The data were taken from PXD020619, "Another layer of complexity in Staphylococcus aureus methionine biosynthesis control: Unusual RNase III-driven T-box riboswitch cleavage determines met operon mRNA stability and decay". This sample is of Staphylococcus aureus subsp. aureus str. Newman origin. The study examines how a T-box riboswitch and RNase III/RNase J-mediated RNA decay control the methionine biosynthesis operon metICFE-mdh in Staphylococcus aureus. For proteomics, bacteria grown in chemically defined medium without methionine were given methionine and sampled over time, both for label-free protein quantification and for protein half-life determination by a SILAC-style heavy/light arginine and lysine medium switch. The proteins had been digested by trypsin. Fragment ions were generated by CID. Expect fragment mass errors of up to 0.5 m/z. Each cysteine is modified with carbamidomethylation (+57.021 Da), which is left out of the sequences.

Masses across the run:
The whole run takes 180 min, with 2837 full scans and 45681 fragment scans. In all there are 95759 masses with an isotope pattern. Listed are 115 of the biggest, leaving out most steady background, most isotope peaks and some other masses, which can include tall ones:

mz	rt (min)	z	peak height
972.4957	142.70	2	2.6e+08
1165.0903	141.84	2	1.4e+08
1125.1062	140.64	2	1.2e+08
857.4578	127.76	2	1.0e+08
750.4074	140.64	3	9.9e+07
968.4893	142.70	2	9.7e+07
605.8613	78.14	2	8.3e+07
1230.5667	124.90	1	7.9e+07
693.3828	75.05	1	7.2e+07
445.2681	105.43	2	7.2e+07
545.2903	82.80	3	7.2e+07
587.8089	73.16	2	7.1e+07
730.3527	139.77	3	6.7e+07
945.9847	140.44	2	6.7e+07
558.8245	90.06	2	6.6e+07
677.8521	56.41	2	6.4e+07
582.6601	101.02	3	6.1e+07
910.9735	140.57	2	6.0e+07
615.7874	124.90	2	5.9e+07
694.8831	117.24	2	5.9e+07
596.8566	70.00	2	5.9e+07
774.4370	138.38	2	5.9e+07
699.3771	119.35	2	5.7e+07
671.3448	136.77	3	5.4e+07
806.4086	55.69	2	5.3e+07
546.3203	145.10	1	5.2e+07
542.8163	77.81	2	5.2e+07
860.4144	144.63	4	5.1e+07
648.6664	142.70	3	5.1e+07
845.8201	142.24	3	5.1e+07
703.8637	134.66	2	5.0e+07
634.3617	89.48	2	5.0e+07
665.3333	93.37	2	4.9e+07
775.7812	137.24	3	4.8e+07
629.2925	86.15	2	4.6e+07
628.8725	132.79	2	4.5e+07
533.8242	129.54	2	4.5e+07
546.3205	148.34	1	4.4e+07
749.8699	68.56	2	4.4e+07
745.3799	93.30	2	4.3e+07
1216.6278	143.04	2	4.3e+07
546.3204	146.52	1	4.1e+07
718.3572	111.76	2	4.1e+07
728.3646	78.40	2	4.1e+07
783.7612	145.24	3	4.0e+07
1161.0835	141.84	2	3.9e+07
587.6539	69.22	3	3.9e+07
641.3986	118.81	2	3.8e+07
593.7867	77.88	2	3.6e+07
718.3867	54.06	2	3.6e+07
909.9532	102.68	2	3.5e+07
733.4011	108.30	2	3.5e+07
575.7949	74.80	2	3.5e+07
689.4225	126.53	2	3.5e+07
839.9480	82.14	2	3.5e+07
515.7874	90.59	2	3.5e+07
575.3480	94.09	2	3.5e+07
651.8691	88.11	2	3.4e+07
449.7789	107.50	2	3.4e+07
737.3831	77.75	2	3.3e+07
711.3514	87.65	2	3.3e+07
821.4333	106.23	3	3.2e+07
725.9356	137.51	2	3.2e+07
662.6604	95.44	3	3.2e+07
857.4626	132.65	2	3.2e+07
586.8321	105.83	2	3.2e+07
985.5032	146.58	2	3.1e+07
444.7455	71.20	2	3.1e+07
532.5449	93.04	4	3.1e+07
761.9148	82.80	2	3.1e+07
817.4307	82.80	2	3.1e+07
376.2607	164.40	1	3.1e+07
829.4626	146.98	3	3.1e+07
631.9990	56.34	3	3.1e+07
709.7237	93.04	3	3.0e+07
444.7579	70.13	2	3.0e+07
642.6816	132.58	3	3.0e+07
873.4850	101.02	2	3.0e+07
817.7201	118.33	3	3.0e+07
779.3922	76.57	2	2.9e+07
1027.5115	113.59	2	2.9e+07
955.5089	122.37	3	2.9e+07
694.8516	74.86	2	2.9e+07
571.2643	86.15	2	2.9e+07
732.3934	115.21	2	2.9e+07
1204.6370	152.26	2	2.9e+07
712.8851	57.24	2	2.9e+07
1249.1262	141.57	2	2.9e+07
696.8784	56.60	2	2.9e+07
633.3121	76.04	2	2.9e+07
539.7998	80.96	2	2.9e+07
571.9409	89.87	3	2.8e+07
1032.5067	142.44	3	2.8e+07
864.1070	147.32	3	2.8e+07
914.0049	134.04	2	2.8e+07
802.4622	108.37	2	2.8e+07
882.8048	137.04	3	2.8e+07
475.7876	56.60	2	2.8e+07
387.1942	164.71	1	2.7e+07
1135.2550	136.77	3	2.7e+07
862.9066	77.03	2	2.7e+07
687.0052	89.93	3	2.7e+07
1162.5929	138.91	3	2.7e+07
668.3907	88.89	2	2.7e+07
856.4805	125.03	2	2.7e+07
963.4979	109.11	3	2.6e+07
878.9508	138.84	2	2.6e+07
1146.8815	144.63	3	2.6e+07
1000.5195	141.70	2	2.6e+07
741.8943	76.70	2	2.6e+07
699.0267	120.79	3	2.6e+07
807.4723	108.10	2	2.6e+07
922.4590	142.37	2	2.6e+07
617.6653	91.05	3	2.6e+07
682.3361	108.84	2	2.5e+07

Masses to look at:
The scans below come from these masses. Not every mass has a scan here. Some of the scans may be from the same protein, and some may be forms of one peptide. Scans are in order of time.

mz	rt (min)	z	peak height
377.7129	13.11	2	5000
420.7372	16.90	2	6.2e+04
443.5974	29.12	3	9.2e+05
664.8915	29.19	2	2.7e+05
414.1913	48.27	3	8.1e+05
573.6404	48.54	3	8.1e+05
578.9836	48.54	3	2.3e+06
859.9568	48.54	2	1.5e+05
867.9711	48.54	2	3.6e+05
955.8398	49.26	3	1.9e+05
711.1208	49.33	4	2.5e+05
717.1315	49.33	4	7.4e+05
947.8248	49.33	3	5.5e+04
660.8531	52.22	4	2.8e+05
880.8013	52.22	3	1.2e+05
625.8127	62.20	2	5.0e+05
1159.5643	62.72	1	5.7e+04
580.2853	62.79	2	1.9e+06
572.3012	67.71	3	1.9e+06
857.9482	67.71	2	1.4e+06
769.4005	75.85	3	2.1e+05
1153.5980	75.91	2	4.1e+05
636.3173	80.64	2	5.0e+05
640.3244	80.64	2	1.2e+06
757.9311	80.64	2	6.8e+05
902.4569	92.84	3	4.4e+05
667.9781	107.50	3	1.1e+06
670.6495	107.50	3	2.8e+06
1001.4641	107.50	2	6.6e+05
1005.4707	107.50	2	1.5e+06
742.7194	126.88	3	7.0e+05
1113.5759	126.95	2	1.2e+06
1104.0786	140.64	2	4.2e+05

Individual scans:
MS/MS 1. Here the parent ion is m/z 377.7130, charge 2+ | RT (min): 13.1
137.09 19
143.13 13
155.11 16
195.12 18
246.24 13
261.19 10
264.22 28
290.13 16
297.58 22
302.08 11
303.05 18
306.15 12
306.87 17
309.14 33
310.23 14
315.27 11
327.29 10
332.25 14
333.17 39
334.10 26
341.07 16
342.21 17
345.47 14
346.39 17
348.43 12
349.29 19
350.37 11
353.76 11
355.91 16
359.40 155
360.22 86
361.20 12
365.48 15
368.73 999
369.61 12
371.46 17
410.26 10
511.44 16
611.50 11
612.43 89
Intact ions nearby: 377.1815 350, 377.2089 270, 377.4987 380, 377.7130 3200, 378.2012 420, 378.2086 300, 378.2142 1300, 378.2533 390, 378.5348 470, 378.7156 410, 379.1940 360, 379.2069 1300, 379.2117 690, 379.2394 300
Peak assignments: y7-H2O++ = 333.17, prec-H2O++ = 368.73, y6 = 612.43
Interpretation: AATTSAPK[+8.0142] (firm, 98%)
From: a variant or close relative of Bifunctional autolysin (atl, P0C5Z8)

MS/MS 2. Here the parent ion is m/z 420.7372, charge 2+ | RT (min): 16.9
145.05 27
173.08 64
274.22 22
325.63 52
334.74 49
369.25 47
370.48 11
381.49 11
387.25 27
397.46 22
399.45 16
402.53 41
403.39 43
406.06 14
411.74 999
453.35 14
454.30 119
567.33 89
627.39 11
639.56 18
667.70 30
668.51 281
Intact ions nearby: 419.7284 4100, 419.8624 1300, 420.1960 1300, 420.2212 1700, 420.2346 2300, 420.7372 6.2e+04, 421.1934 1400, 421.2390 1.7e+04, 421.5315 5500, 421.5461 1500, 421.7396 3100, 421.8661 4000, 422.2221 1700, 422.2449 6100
Peak assignments: a2 = 145.05, b2 = 173.08, b3 = 274.22, y6++ = 334.74, b4-H2O = 369.25, b4 = 387.25, y3 = 397.46, prec-H2O++ = 411.74, y4 = 454.30, y5 = 567.33, y6 = 668.51
Interpretation: TATLGNQK[+8.0142] (firm, 99%)
From: Bifunctional autolysin (atl, P0C5Z8)

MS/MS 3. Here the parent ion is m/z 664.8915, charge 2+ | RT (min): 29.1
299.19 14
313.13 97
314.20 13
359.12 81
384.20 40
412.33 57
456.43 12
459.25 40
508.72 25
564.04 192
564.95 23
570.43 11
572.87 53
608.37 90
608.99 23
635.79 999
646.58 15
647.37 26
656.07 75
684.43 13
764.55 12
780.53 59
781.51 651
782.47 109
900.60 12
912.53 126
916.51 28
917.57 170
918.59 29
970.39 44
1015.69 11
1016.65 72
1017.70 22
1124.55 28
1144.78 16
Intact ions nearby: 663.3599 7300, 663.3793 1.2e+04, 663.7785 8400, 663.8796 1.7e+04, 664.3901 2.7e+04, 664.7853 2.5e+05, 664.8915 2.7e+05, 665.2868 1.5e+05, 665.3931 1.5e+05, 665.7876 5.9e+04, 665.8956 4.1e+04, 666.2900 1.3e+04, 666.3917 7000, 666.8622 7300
Peak assignments: b3 = 313.13, a4 = 384.20, b4 = 412.33, y8++ = 459.25, y9++ = 508.72, y10-H2O++ or b11-H2O++ = 564.04, y5 = 570.43, y11++ = 608.37, prec-H2O++ = 656.07, y7 = 781.51, y7 13C = 782.47, y8 = 917.57, y8 13C = 918.59, y9 = 1016.65, y9 13C = 1017.70
Interpretation: IAQVK[+8.0142]PNNTGIR[+10.0083] (firm, 99%)
From: Bifunctional autolysin (atl, P0C5Z8)

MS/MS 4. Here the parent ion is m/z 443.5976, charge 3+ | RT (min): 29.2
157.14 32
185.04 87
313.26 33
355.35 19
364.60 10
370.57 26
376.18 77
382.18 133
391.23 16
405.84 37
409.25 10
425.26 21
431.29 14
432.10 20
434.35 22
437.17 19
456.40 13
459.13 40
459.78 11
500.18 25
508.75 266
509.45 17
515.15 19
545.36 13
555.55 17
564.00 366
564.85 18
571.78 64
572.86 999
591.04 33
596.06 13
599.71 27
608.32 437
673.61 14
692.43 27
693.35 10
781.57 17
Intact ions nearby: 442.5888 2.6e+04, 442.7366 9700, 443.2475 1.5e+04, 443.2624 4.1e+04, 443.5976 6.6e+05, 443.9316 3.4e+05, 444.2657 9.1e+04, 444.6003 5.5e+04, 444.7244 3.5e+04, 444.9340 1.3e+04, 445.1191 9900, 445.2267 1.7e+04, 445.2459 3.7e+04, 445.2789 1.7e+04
The same neutral mass as scan 3, in a different charge state and at about the same time. Recurring here: scan 3's b3, y8++, y9++ and y11++.
Peak assignments: y1 or b2 = 185.04, b3 = 313.26, y7-H2O++ or y10+++ = 382.18, y8++ = 459.13, y9++ = 508.75, b11-H2O++ or y10-H2O++ = 564.00, y10++ or b11++ = 572.86, y11++ = 608.32
Interpretation: IAQVK[+8.0142]PNNTGIR[+10.0083] (firm, 99%)
From: Bifunctional autolysin (atl, P0C5Z8)

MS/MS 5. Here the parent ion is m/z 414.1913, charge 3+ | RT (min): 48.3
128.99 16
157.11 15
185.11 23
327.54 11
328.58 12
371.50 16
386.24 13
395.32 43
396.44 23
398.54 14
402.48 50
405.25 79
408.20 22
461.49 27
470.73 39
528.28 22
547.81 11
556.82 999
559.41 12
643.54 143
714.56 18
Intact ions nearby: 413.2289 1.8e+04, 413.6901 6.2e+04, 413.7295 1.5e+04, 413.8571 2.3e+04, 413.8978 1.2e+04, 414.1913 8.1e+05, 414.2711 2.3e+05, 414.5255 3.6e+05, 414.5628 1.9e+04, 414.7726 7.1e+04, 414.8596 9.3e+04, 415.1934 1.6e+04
Peak assignments: y1 = 185.11, prec-H2O+++ = 408.20, y7++ = 470.73, y8++ = 528.28, y9++ = 556.82
Interpretation: GAGDENFDHLR[+10.0083] (fair, 70%) / something unlisted (speculative, 30%)
From: Probable transcriptional regulatory protein NWMN_0638 (NWMN_0638, A6QEX8), if the peptide is right

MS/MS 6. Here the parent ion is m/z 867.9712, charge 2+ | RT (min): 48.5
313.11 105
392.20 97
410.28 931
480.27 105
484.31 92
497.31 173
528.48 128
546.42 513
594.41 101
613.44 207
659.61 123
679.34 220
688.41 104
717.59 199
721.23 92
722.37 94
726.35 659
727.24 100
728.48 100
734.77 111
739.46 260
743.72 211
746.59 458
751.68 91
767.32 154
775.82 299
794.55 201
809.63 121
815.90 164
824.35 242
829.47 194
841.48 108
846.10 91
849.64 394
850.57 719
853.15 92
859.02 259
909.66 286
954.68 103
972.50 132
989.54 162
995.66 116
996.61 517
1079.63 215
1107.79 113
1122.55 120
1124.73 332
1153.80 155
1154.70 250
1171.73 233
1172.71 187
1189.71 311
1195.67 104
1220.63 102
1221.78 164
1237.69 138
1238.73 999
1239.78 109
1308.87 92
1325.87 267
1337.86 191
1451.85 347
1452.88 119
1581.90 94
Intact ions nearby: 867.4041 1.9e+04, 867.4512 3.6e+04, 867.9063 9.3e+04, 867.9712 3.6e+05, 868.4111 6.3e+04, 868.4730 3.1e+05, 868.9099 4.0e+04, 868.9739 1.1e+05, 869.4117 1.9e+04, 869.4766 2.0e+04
Peak assignments: y4 = 410.28, b5-NH3 = 480.27, b5 = 497.31, y5-H2O = 528.48, y5 = 546.42, b6-NH3 = 594.41, y6 = 659.61, b7-NH3 = 722.37, y13++ = 726.35, b7 = 739.46, y7 = 746.59, prec-H2O++ = 859.02, y8 = 909.66, b9-NH3 = 972.50, b9 = 989.54, y9 = 996.61, y10 = 1124.73, b11-H2O = 1171.73, b11-H2O 13C = 1172.71, b11 = 1189.71, y11 = 1238.73, y11 13C = 1239.78, b12 = 1325.87, y12 = 1337.86, y13 = 1451.85, y13 13C = 1452.88
Interpretation: SPVNVNQSYSIK[+8.0142]PGTK[+8.0142] (firm, 99%)
From: a variant or close relative of Bifunctional autolysin (atl, P0C5Z8)

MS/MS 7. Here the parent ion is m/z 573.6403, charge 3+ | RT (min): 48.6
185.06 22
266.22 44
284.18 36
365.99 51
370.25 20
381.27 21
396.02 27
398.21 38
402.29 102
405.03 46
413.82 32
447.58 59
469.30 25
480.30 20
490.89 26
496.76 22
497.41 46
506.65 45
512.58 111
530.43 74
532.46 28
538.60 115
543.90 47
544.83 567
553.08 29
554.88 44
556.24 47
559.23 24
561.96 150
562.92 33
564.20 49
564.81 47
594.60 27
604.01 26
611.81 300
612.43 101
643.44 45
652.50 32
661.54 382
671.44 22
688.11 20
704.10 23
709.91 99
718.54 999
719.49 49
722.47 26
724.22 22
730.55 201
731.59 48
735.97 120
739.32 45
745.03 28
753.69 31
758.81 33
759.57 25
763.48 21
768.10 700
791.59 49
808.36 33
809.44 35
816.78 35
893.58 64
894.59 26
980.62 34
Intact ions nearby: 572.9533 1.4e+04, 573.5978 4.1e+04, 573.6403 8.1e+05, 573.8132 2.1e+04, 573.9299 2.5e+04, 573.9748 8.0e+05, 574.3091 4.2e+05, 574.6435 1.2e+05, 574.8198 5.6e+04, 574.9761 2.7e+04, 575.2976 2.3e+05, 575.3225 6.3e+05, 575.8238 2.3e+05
Against scan 6, this peptide measures about 16.03 Da lighter. Recurring here: scan 6's b5. Shifted by that mass: that scan's y5 to 530.43, y6 to 643.44, y7 to 730.55, y8 to 893.58, y9 to 980.62.
Peak assignments: b3 = 284.18, b4-NH3 = 381.27, b4 = 398.21, y4 = 402.29, b8++ = 413.82, y9++ = 490.89, b5 = 497.41, y14+++ = 512.58, y5 = 530.43, b10++ = 538.60, y15+++ = 544.83, y10++ = 554.88, y11++ = 611.81, y6 = 643.44, y12++ = 661.54, y13++ = 718.54, b7-NH3 = 722.47, y7 = 730.55, y7 13C = 731.59, y14++ = 768.10, y8 = 893.58, y8 13C = 894.59, y9 = 980.62
Interpretation: SPVNVNQSYSIKPGTK (firm, 99%)
From: a variant or close relative of Bifunctional autolysin (atl, P0C5Z8)

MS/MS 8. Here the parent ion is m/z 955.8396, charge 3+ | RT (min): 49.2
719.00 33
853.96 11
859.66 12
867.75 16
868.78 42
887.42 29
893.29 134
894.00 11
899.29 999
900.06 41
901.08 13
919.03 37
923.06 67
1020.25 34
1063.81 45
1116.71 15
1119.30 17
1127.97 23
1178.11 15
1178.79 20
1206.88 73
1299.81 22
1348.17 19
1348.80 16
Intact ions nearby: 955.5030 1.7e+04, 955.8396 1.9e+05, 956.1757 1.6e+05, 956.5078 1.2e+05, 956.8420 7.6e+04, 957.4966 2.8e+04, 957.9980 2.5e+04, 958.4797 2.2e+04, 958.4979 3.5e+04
Peak assignments: y14++ = 719.00, y17++ = 868.78, y26-H2O+++ = 893.29, y26+++ = 899.29, y18++ = 919.03, y27+++ = 923.06, y20++ = 1020.25, y21++ = 1063.81, y22++ = 1127.97, y24++ = 1206.88, y25++ = 1299.81
Interpretation: VAPWGTQSTTTPTTPSK[+8.0142]PTTPSK[+8.0142]PSTGK[+8.0142] (good, 90%)
From: a variant or close relative of Bifunctional autolysin (atl, P0C5Z8)

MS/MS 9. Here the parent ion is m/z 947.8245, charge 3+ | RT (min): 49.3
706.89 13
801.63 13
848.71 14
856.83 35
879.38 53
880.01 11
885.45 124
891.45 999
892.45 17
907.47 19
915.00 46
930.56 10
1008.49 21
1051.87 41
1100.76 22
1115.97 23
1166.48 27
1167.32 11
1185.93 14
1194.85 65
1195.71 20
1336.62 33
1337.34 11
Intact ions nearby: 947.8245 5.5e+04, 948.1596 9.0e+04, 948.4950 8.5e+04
Against scan 8, the neutral mass is about 24.05 Da lighter. Moved by the same mass, divided by the ion's charge: scan 8's y17++ to 856.83, y20++ to 1008.49, y21++ to 1051.87, y22++ to 1115.97, y24++ to 1194.85.
Peak assignments: y17++ = 856.83, y9-NH3 or y26-H2O+++ = 885.45, y26+++ = 891.45, y27+++ = 915.00, y20++ = 1008.49, y21++ = 1051.87, y11 = 1100.76, y22++ = 1115.97, y23++ = 1166.48, y24++ = 1194.85, y26++ = 1336.62
Interpretation: VAPWGTQSTTTPTTPSKPTTPSKPSTGK (good, 90%)
From: a variant or close relative of Bifunctional autolysin (atl, P0C5Z8)

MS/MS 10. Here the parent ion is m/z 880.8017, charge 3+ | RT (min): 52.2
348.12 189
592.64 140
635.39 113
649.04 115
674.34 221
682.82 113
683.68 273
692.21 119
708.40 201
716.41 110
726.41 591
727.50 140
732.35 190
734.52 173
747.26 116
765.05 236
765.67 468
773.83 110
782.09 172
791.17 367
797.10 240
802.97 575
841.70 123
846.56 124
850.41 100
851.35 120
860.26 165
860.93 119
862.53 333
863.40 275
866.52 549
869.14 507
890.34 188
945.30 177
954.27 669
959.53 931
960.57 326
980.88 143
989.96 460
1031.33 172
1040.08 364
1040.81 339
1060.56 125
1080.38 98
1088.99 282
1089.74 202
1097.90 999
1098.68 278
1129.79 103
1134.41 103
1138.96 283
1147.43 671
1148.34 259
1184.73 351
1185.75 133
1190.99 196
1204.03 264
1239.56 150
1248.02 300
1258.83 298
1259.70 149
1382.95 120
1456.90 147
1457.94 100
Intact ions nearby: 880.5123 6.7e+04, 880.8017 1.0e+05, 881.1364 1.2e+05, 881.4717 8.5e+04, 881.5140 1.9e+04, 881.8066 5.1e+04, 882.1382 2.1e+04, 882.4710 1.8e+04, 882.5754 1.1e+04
Peak assignments: b3 = 348.12, y6 = 674.34, y13++ = 692.21, b7-H2O = 716.41, y21+++ = 732.35, b7 = 734.52, y15-H2O++ = 782.09, y15++ = 791.17, y23+++ = 802.97, y16++ or b16++ = 841.70, y8 or b8 = 862.53, b17++ or y17++ = 890.34, y18++ = 954.27, y9 = 959.53, y9 13C = 960.57, y19++ = 989.96, y20++ = 1040.08, b10 = 1060.56, y21++ = 1097.90, y22++ = 1147.43, y11 = 1184.73, y11 13C = 1185.75, b23++ = 1190.99, y23++ = 1204.03, b24++ = 1248.02, b12 = 1258.83, b12 13C = 1259.70, b14 = 1456.90, b14 13C = 1457.94
Interpretation: AYLVDTAKPTPTPTPKPSTPTTNNK (firm, 99%)
From: a variant or close relative of Bifunctional autolysin (atl, P0C5Z8)

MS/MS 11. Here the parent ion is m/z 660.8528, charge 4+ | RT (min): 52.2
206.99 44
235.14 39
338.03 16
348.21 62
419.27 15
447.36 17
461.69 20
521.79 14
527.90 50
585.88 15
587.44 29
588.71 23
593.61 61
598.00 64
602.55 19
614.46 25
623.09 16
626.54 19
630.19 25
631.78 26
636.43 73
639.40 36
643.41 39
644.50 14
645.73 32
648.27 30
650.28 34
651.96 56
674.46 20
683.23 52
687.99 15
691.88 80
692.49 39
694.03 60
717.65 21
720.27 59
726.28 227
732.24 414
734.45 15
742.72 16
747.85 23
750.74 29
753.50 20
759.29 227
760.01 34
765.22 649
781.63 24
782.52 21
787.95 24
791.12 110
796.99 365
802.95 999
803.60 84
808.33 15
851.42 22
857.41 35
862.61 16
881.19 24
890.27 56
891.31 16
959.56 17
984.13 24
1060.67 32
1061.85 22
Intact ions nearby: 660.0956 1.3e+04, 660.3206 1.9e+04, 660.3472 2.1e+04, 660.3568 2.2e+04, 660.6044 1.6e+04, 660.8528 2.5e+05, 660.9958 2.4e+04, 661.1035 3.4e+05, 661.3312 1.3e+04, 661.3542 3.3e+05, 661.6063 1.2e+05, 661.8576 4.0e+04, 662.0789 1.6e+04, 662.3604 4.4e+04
Same neutral mass as scan 10, at another charge and at about the same time. Shared peaks include scan 10's b3, b10, y6, y13++, y15++, y21+++ and y23+++.
Peak assignments: b2 = 235.14, b3 = 348.21, y12++ = 643.41, y6 = 674.46, y13++ = 691.88, y21-H2O+++ = 726.28, y21+++ = 732.24, y22-H2O+++ = 759.29, y22+++ = 765.22, y15++ = 791.12, y23-H2O+++ = 796.99, y23+++ = 802.95, b19++ = 984.13, b10 = 1060.67, b10 13C = 1061.85
Interpretation: AYLVDTAKPTPTPTPKPSTPTTNNK (firm, 99%)
From: a variant or close relative of Bifunctional autolysin (atl, P0C5Z8)

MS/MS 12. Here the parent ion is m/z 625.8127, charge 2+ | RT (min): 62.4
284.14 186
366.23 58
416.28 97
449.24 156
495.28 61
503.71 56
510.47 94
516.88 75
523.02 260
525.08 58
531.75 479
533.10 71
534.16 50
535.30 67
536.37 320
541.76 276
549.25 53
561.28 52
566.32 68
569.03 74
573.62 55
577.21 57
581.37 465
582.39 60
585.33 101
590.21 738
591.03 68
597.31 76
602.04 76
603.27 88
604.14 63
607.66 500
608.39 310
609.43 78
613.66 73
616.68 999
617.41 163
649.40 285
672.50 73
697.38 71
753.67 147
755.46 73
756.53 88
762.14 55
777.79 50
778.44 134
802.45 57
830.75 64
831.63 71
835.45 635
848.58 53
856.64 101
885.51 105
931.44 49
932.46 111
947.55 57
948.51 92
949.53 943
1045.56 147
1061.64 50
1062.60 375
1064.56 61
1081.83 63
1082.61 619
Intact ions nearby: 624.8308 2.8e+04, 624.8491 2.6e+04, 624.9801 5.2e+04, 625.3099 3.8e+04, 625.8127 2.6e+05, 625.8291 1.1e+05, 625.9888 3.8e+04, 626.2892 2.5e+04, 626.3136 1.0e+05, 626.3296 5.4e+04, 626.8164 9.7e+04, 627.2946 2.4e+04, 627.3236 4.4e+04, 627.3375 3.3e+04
Peak assignments: b3-H2O = 284.14, b4 = 416.28, y3 = 449.24, y9-H2O++ = 523.02, y9++ = 531.75, y4 = 536.37, b6-NH3 = 585.33, prec-H2O++ = 616.68, y5 = 649.40, b7-H2O = 697.38, y6 = 778.44, b8 = 802.45, y7 = 835.45, y8-H2O = 931.44, y8-NH3 = 932.46, b9-H2O = 947.55, b9-NH3 = 948.51, y8 = 949.53, y9-NH3 = 1045.56, y9 = 1062.60
Interpretation: STINGEISYMK[+8.0142] (firm, 99%)
From: Bifunctional autolysin (atl, P0C5Z8)

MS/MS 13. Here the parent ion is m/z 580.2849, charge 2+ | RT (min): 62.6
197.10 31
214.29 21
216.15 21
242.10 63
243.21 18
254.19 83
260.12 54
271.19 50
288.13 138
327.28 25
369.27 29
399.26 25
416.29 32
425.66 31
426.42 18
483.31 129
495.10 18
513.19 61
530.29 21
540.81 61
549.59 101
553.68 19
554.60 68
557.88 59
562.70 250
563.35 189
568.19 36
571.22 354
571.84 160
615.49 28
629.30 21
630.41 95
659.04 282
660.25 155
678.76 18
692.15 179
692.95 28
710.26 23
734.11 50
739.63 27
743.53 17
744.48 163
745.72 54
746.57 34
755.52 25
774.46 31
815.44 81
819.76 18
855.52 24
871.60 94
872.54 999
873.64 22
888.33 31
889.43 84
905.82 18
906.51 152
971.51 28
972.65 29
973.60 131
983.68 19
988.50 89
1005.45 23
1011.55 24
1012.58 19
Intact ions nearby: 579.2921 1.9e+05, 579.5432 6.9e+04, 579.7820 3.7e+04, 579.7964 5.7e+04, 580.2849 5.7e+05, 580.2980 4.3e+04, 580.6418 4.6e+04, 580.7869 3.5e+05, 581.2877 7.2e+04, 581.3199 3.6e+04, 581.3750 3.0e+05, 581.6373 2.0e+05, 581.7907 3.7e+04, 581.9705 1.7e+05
Peak assignments: y2 = 254.19, a2 = 260.12, b2-NH3 = 271.19, b2 = 288.13, b3-H2O = 327.28, y3 = 369.27, b4 = 416.29, y4 = 483.31, b5-NH3 = 513.19, b5 = 530.29, prec-H2O++ = 571.22, y5 = 630.41, y6 = 744.48, b7-NH3 = 774.46, y7 = 815.44, y8-NH3 = 855.52, y8 = 872.54, y8 13C = 873.64, b8-NH3 = 889.43, b8 = 906.51, y9 = 973.60, b9-NH3 = 988.50, b9 = 1005.45
Interpretation: WTGANFNDVK[+8.0142] (firm, 99%)
From: a variant or close relative of Bifunctional autolysin (atl, P0C5Z8)

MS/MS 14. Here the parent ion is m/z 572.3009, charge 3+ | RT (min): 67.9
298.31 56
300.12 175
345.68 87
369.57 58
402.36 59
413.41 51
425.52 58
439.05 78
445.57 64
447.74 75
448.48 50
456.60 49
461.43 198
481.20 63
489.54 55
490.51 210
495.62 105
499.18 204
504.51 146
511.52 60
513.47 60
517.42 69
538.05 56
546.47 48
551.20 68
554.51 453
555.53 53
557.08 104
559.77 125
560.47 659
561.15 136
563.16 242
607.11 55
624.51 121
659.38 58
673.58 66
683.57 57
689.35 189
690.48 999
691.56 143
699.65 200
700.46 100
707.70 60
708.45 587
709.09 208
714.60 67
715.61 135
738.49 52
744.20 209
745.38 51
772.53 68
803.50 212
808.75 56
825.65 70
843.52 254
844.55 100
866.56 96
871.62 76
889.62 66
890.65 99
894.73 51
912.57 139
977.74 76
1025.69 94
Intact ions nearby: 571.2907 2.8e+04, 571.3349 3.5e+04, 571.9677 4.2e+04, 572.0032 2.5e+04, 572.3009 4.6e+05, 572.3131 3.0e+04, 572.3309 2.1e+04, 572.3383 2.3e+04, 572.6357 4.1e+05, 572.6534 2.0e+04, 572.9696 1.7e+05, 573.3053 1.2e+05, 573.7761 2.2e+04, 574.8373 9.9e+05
Peak assignments: y2 = 298.31, y5++ = 345.68, y6++ = 402.36, b7++ = 413.41, y3 = 461.43, y8++ = 489.54, b9-H2O++ = 504.51, b9++ = 513.47, y9++ = 546.47, b5 = 624.51, y5 = 690.48, y5 13C = 691.56, y12-H2O++ = 699.65, y12++ = 708.45, b6 = 738.49, y6 = 803.50, b7 = 825.65, y7 = 890.65, b8 = 912.57, y8 = 977.74, b9 = 1025.69
Interpretation: YK[+8.0142]PQVNSSINDYIR[+10.0083] (firm, 99%)
From: Bifunctional autolysin (atl, P0C5Z8)

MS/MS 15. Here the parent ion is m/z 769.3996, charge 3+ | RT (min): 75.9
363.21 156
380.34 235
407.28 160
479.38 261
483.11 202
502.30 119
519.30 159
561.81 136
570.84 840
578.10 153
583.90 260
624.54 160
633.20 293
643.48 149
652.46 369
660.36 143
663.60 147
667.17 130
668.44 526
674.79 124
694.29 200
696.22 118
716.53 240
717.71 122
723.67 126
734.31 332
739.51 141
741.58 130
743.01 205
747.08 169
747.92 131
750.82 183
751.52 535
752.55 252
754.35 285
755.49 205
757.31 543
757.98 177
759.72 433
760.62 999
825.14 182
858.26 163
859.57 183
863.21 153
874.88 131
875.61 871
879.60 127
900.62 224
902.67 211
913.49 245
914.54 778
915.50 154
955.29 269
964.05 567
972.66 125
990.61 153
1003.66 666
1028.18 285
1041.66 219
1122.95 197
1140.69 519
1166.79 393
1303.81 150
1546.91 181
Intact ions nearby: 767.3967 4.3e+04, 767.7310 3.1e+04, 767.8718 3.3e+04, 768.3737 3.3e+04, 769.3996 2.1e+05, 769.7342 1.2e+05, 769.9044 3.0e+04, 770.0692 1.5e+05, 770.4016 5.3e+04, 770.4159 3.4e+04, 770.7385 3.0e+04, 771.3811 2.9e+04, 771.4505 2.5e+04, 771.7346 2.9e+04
Peak assignments: y3 = 380.34, y4 = 479.38, b11++ = 570.84, y10++ = 583.90, y11-H2O++ = 624.54, b12-H2O++ = 643.48, b12++ = 652.46, y6 = 663.60, b6 = 668.44, b13++ = 716.53, y7 = 760.62, b16++ = 858.26, y8 = 875.61, b9 = 913.49, b17++ = 914.54, b18-H2O++ = 955.29, b18++ = 964.05, y9 = 1003.66, b19++ = 1028.18, b10 = 1041.66, b11 = 1140.69, y10 = 1166.79, b12 = 1303.81, b14 = 1546.91
Interpretation: NPTQNISGTQVYQDPAIVQPK[+8.0142] (firm, 99%)
From: Bifunctional autolysin (atl, P0C5Z8)

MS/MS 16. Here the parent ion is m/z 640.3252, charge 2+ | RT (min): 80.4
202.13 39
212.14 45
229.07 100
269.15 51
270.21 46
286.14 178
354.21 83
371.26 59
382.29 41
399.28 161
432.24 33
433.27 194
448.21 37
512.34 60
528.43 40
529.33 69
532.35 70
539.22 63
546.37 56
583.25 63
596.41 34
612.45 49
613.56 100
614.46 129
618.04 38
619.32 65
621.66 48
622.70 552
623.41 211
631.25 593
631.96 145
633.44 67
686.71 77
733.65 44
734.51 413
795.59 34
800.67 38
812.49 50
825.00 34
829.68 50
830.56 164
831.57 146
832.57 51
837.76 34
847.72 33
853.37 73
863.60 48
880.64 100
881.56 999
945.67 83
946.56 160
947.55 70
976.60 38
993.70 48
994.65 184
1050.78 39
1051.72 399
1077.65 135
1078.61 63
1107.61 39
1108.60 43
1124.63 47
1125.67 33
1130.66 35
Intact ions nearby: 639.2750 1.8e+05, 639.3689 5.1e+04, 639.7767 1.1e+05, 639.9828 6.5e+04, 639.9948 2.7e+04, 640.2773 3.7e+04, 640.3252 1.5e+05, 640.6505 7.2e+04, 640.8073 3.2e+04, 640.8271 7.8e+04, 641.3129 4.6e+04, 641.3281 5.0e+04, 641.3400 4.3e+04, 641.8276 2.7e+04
Peak assignments: b2-NH3 = 212.14, b2 = 229.07, b3-NH3 = 269.15, y2 = 270.21, b3 = 286.14, a4 = 371.26, b4-NH3 = 382.29, b4 = 399.28, y3 = 433.27, b5-NH3 = 529.33, y4 = 532.35, b5 = 546.37, prec-H2O++ = 631.25, y5 = 633.44, y6 = 734.51, b8-NH3 = 830.56, y7-H2O = 863.60, y7 = 881.56, y8-H2O = 976.60, y8 = 994.65, y9 = 1051.72, b10-H2O = 1107.61, b10-NH3 = 1108.60
Interpretation: NNGLFTTVYDK[+8.0142] (firm, 99%)
From: Bifunctional autolysin (atl, P0C5Z8)

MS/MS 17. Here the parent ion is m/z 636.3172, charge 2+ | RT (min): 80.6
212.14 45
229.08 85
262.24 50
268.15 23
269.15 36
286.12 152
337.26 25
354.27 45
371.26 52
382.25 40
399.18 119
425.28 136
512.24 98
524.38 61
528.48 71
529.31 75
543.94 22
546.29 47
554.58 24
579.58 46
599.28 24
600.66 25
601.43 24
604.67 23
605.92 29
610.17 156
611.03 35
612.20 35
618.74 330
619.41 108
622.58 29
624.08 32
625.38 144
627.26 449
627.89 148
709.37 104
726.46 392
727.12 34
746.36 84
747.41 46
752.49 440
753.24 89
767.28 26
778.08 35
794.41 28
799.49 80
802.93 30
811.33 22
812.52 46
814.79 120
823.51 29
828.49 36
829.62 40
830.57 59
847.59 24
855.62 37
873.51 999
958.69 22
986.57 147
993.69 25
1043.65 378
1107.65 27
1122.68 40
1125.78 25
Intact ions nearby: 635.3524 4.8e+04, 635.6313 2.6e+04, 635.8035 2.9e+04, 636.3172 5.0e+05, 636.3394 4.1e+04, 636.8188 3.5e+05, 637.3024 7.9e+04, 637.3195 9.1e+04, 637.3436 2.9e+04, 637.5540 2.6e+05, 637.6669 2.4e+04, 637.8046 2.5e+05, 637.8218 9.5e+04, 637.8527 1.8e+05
Compared with scan 16, this peptide measures about 8.02 Da lighter. Shared peaks include that scan's b2, b3, b4 and b5. Moved by the same mass: scan 16's y2 to 262.24, y3 to 425.28, y4 to 524.38, y5 to 625.38, y6 to 726.46.
Peak assignments: b2-NH3 = 212.14, b2 = 229.08, y2 = 262.24, b3-H2O = 268.15, b3-NH3 = 269.15, b3 = 286.12, a4 = 371.26, b4-NH3 = 382.25, b4 = 399.18, y3 = 425.28, y4 = 524.38, b5-NH3 = 529.31, b5 = 546.29, a6 = 619.41, y5 = 625.38, prec-H2O++ = 627.26, y6-NH3 = 709.37, y6 = 726.46, b8 = 847.59, y7 = 873.51, y8 = 986.57, y9 = 1043.65, b10-H2O = 1107.65
Interpretation: NNGLFTTVYDK (firm, 99%)
From: Bifunctional autolysin (atl, P0C5Z8)

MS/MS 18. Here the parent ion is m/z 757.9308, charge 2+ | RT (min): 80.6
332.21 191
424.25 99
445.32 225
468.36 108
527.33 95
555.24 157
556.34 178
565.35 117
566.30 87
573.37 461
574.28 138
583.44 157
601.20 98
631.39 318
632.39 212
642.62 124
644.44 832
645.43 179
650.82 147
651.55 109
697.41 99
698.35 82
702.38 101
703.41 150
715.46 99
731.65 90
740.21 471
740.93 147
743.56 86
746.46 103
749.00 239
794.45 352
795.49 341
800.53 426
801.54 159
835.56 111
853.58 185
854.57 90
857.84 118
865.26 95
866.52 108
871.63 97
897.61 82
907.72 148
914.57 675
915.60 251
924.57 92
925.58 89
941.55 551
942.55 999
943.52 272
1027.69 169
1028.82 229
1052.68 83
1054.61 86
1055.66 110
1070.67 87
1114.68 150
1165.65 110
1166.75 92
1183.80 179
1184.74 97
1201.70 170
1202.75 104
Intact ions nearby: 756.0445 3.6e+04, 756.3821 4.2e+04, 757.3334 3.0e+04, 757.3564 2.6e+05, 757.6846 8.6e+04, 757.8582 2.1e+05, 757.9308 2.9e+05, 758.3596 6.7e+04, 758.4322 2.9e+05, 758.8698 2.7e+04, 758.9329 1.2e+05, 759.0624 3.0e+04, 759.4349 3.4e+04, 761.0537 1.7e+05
Peak assignments: y3 = 332.21, y4 = 445.32, y5-NH3 = 556.34, y5 = 573.37, y5 13C = 574.28, b6-H2O = 583.44, y6 = 644.44, y6 13C = 645.43, b7-H2O = 697.41, b7 = 715.46, y7 = 743.56, prec-H2O++ = 749.00, y8 = 800.53, y8 13C = 801.54, b9-H2O = 853.58, b9-H2O 13C = 854.57, b9 = 871.63, y9 = 914.57, y9 13C = 915.60, b10-H2O = 924.57, b10 = 942.55, b10 13C = 943.52, y10 = 1027.69, b11-H2O = 1052.68, b11 = 1070.67, y11 = 1114.68, b12-H2O = 1165.65, b12-H2O 13C = 1166.75, b12 = 1183.80, b12 13C = 1184.74, y12 = 1201.70, y12 13C = 1202.75
Interpretation: LTVSSLNGVAQINAK (firm, 99%)
From: Bifunctional autolysin (atl, P0C5Z8)

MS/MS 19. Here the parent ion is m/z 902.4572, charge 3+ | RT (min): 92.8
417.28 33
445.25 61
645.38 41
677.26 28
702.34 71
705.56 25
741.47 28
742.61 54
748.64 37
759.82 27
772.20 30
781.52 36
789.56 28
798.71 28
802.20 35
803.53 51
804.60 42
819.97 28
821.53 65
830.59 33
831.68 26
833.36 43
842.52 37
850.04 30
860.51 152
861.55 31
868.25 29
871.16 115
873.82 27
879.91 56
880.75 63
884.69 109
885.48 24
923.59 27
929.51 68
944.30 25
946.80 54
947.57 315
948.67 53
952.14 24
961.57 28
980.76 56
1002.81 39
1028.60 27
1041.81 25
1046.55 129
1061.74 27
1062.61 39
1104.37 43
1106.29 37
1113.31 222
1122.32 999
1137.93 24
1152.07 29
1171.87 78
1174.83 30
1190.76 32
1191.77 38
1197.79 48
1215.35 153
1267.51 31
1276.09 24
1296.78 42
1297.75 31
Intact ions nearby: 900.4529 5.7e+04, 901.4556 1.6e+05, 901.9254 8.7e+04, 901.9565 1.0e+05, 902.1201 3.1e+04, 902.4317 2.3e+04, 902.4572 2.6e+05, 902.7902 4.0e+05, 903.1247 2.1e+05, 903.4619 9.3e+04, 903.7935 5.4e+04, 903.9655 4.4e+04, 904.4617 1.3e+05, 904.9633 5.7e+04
Peak assignments: y5 = 645.38, y16++ = 819.97, b15++ = 830.59, y8-H2O = 842.52, y8 = 860.51, y8 13C = 861.55, b16-H2O++ = 871.16, b17++ = 923.59, y9-H2O = 929.51, y9 = 947.57, y9 13C = 948.67, y19++ = 980.76, y10-H2O = 1028.60, y10 = 1046.55, y21-H2O++ = 1113.31, y21++ = 1122.32, y23++ = 1215.35, y24++ = 1296.78
Interpretation: LYSVPWGTYK[+8.0142]QEAGAVSGTGNQTFK[+8.0142] (firm, 99%)
From: Bifunctional autolysin (atl, P0C5Z8)

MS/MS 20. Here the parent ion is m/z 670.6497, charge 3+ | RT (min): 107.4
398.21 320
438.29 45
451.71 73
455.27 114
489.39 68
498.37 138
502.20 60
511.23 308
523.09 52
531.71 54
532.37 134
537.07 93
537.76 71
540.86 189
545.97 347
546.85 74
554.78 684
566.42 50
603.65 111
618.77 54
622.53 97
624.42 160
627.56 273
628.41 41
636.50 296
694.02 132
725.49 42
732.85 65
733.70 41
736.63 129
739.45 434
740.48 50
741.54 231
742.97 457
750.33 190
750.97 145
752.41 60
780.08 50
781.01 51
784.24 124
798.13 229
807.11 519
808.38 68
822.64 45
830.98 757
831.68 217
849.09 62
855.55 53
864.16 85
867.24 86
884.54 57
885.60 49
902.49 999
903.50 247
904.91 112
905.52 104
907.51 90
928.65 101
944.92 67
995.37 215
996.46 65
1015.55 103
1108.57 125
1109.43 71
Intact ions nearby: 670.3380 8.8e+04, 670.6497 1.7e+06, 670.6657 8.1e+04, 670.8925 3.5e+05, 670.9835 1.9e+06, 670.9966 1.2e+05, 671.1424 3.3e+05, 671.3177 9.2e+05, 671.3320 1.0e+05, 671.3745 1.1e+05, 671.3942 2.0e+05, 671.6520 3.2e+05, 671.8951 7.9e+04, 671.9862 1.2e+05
Peak assignments: y3 = 398.21, y7++ = 451.71, b8++ = 498.37, b4 = 502.20, y4 = 511.23, b9-H2O++ = 545.97, b9++ = 554.78, y5 = 624.42, b10++ = 636.50, b11++ = 694.02, y6 = 739.45, y6 13C = 740.48, b12-H2O++ = 741.54, b12++ = 750.33, b6 = 752.41, b13-H2O++ = 798.13, b13++ = 807.11, b14++ = 864.16, b7 = 867.24, y7 = 902.49, y7 13C = 903.50, b15++ = 928.65, b8 = 995.37, b8 13C = 996.46, y8 = 1015.55, b9 = 1108.57, b9 13C = 1109.43
Interpretation: SHNYSYDQLYDLINEK[+8.0142] (firm, 99%)
From: Bifunctional autolysin (atl, P0C5Z8)

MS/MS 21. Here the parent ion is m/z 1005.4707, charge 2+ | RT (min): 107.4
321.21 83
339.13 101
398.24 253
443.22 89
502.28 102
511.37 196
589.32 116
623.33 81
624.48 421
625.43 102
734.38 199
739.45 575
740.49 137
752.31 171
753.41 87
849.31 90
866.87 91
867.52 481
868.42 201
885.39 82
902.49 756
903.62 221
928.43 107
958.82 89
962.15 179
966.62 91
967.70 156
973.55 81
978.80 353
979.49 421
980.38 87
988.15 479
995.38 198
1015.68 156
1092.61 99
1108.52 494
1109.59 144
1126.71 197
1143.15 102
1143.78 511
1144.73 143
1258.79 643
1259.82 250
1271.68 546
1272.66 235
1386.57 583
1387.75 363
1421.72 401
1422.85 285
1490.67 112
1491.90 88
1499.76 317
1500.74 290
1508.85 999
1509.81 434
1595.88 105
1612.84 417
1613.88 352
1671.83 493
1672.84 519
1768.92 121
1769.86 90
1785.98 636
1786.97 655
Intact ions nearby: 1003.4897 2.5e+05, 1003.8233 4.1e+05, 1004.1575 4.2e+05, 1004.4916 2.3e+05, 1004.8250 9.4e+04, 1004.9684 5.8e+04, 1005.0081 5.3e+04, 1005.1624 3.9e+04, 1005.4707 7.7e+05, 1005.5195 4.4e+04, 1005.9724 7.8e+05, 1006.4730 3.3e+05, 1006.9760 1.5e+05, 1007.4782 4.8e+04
Same neutral mass as scan 20, in a different charge state and at about the same time. Shared peaks include scan 20's b8, b9, y3, y4, y5, y6, y7 and y8.
Peak assignments: b3-H2O = 321.21, b3 = 339.13, y3 = 398.24, b4 = 502.28, y4 = 511.37, b5 = 589.32, y5 = 624.48, y5 13C = 625.43, b6-H2O = 734.38, y6 = 739.45, y6 13C = 740.49, b6 = 752.31, b6 13C = 753.41, b7-H2O = 849.31, b7 = 867.52, b7 13C = 868.42, y7 = 902.49, y7 13C = 903.62, y15++ = 962.15, b8 = 995.38, y8 = 1015.68, b9 = 1108.52, b9 13C = 1109.59, y9-NH3 = 1126.71, y9 = 1143.78, y9 13C = 1144.73, y10 = 1258.79, y10 13C = 1259.82, b10 = 1271.68, b10 13C = 1272.66, b11 = 1386.57, b11 13C = 1387.75, y11 = 1421.72, y11 13C = 1422.85, b12 = 1499.76, b12 13C = 1500.74, y12 = 1508.85, y12 13C = 1509.81, b13-NH3 = 1595.88, b13 = 1612.84, b13 13C = 1613.88, y13 = 1671.83, y13 13C = 1672.84, y14-NH3 = 1768.92, y14-NH3 13C = 1769.86, y14 = 1785.98, y14 13C = 1786.97
Interpretation: SHNYSYDQLYDLINEK[+8.0142] (firm, 99%)
From: Bifunctional autolysin (atl, P0C5Z8)

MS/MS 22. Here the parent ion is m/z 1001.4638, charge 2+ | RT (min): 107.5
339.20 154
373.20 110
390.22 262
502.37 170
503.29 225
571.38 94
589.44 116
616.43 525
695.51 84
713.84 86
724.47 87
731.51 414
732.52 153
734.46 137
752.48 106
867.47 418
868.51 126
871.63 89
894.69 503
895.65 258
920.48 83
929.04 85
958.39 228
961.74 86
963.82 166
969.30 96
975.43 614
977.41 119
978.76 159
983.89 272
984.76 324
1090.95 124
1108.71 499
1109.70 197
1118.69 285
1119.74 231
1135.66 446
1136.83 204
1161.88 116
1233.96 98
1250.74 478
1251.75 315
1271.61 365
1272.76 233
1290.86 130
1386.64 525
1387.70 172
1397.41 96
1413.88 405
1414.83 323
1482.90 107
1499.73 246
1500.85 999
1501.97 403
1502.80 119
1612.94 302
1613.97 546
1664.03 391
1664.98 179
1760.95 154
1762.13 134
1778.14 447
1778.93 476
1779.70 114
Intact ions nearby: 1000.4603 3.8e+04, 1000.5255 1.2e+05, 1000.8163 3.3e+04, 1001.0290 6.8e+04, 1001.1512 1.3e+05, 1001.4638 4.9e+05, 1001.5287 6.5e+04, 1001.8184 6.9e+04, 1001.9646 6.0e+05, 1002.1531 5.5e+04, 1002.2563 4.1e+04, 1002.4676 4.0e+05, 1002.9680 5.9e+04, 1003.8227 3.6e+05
Compared with scan 21, this peptide measures about 8.01 Da lighter. Recurring here: scan 21's b5, b6, b7, b9, b10, b11, b12 and b13. Moved by the same mass: scan 21's y3 to 390.22, y4 to 503.29, y5 to 616.43, y6 to 731.51, y7 to 894.69.
Peak assignments: b3 = 339.20, y3-NH3 = 373.20, y3 = 390.22, b4 = 502.37, y4 = 503.29, b5-H2O = 571.38, b5 = 589.44, y5 = 616.43, a6 = 724.47, y6 = 731.51, y6 13C = 732.52, b6-H2O = 734.46, b6 = 752.48, b7 = 867.47, b7 13C = 868.51, y7 = 894.69, y7 13C = 895.65, y15++ = 958.39, b8-H2O = 977.41, b9 = 1108.71, b9 13C = 1109.70, y9-NH3 = 1118.69, y9-NH3 13C = 1119.74, y9 = 1135.66, y9 13C = 1136.83, y10 = 1250.74, y10 13C = 1251.75, b10 = 1271.61, b10 13C = 1272.76, b11 = 1386.64, b11 13C = 1387.70, y11 = 1413.88, y11 13C = 1414.83, y12-H2O or b12-NH3 = 1482.90, b12 = 1499.73, y12 = 1500.85, y12 13C = 1501.97, b13 = 1612.94, y13 = 1664.03, y13 13C = 1664.98, y14-NH3 = 1760.95, y14-NH3 13C = 1762.13, y14 = 1778.14
Interpretation: SHNYSYDQLYDLINEK (firm, 99%)
From: Bifunctional autolysin (atl, P0C5Z8)

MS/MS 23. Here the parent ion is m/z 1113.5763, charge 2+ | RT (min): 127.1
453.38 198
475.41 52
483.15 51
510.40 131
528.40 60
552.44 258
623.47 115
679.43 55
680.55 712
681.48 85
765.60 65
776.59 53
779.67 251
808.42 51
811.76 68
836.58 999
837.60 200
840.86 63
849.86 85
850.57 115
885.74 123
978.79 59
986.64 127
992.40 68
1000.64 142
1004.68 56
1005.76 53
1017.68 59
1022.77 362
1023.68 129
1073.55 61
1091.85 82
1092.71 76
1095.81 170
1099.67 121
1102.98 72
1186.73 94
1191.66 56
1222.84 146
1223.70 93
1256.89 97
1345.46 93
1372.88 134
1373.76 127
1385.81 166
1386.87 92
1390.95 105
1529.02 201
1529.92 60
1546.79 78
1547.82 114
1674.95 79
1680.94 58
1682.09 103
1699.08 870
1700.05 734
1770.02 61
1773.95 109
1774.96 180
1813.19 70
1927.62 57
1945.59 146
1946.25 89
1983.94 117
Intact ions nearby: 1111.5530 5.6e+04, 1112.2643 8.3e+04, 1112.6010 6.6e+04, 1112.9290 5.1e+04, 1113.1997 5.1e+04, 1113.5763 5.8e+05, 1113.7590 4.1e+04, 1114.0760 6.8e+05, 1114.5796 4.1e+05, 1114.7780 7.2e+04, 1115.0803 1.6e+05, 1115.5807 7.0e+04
Peak assignments: y4 = 453.38, b5-H2O = 510.40, b5 = 528.40, y5 = 552.44, y6 = 623.47, y7 = 680.55, y7 13C = 681.48, y8 = 779.67, y9 = 836.58, y9 13C = 837.60, y17++ = 885.74, b9-H2O = 986.64, y19++ = 1000.64, y10 = 1022.77, y10 13C = 1023.68, b10-H2O = 1099.67, b11-H2O = 1186.73, y12 = 1222.84, y12 13C = 1223.70, b12-H2O = 1372.88, b12-H2O 13C = 1373.76, y13 = 1385.81, y13 13C = 1386.87, b12 = 1390.95, b14-H2O = 1529.02, b14 = 1546.79, b16 = 1674.95, y16-H2O = 1680.94, y16 = 1699.08, y16 13C = 1700.05, y17 = 1770.02, b17 = 1773.95, b18-H2O = 1813.19
Interpretation: IIETAPTDYLSWGVGAVGNPR[+10.0083] (firm, 99%)
From: Bifunctional autolysin (atl, P0C5Z8)

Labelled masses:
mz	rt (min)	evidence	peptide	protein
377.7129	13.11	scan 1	AATTSAPK[+8.0142]	a variant or close relative of atl
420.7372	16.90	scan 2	TATLGNQK[+8.0142]	atl
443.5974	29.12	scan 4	IAQVK[+8.0142]PNNTGIR[+10.0083]	atl
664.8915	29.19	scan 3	IAQVK[+8.0142]PNNTGIR[+10.0083]	atl
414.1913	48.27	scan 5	GAGDENFDHLR[+10.0083] (uncertain)	NWMN_0638, if the peptide is right
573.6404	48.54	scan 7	SPVNVNQSYSIKPGTK	a variant or close relative of atl
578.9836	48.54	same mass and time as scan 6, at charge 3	SPVNVNQSYSIK[+8.0142]PGTK[+8.0142]	a variant or close relative of atl
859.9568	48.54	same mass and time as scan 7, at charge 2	SPVNVNQSYSIKPGTK	a variant or close relative of atl
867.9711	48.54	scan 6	SPVNVNQSYSIK[+8.0142]PGTK[+8.0142]	a variant or close relative of atl
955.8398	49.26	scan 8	VAPWGTQSTTTPTTPSK[+8.0142]PTTPSK[+8.0142]PSTGK[+8.0142]	a variant or close relative of atl
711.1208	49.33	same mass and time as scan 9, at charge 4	VAPWGTQSTTTPTTPSKPTTPSKPSTGK	a variant or close relative of atl
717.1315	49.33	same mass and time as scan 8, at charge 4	VAPWGTQSTTTPTTPSK[+8.0142]PTTPSK[+8.0142]PSTGK[+8.0142]	a variant or close relative of atl
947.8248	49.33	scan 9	VAPWGTQSTTTPTTPSKPTTPSKPSTGK	a variant or close relative of atl
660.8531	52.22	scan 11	AYLVDTAKPTPTPTPKPSTPTTNNK	a variant or close relative of atl
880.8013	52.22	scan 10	AYLVDTAKPTPTPTPKPSTPTTNNK	a variant or close relative of atl
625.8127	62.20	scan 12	STINGEISYMK[+8.0142]	atl
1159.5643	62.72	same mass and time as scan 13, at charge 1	WTGANFNDVK[+8.0142]	a variant or close relative of atl
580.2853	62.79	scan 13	WTGANFNDVK[+8.0142]	a variant or close relative of atl
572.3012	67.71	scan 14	YK[+8.0142]PQVNSSINDYIR[+10.0083]	atl
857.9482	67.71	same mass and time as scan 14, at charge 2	YK[+8.0142]PQVNSSINDYIR[+10.0083]	atl
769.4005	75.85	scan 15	NPTQNISGTQVYQDPAIVQPK[+8.0142]	atl
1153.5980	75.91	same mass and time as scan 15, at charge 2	NPTQNISGTQVYQDPAIVQPK[+8.0142]	atl
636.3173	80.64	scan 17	NNGLFTTVYDK	atl
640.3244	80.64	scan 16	NNGLFTTVYDK[+8.0142]	atl
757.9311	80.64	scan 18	LTVSSLNGVAQINAK	atl
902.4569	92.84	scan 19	LYSVPWGTYK[+8.0142]QEAGAVSGTGNQTFK[+8.0142]	atl
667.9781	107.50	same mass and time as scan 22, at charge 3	SHNYSYDQLYDLINEK	atl
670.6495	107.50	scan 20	SHNYSYDQLYDLINEK[+8.0142]	atl
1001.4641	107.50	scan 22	SHNYSYDQLYDLINEK	atl
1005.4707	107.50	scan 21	SHNYSYDQLYDLINEK[+8.0142]	atl
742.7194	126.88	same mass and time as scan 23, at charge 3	IIETAPTDYLSWGVGAVGNPR[+10.0083]	atl
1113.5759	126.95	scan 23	IIETAPTDYLSWGVGAVGNPR[+10.0083]	atl
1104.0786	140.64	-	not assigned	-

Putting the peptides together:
- Scans 1, 2, 3, 4, 6, 7, 8, 9, 10, 11, 12, 13, 14, 15, 16, 17, 18, 19, 20, 21, 22 and 23: 15 peptides of Bifunctional autolysin (atl, P0C5Z8) or of its close relatives.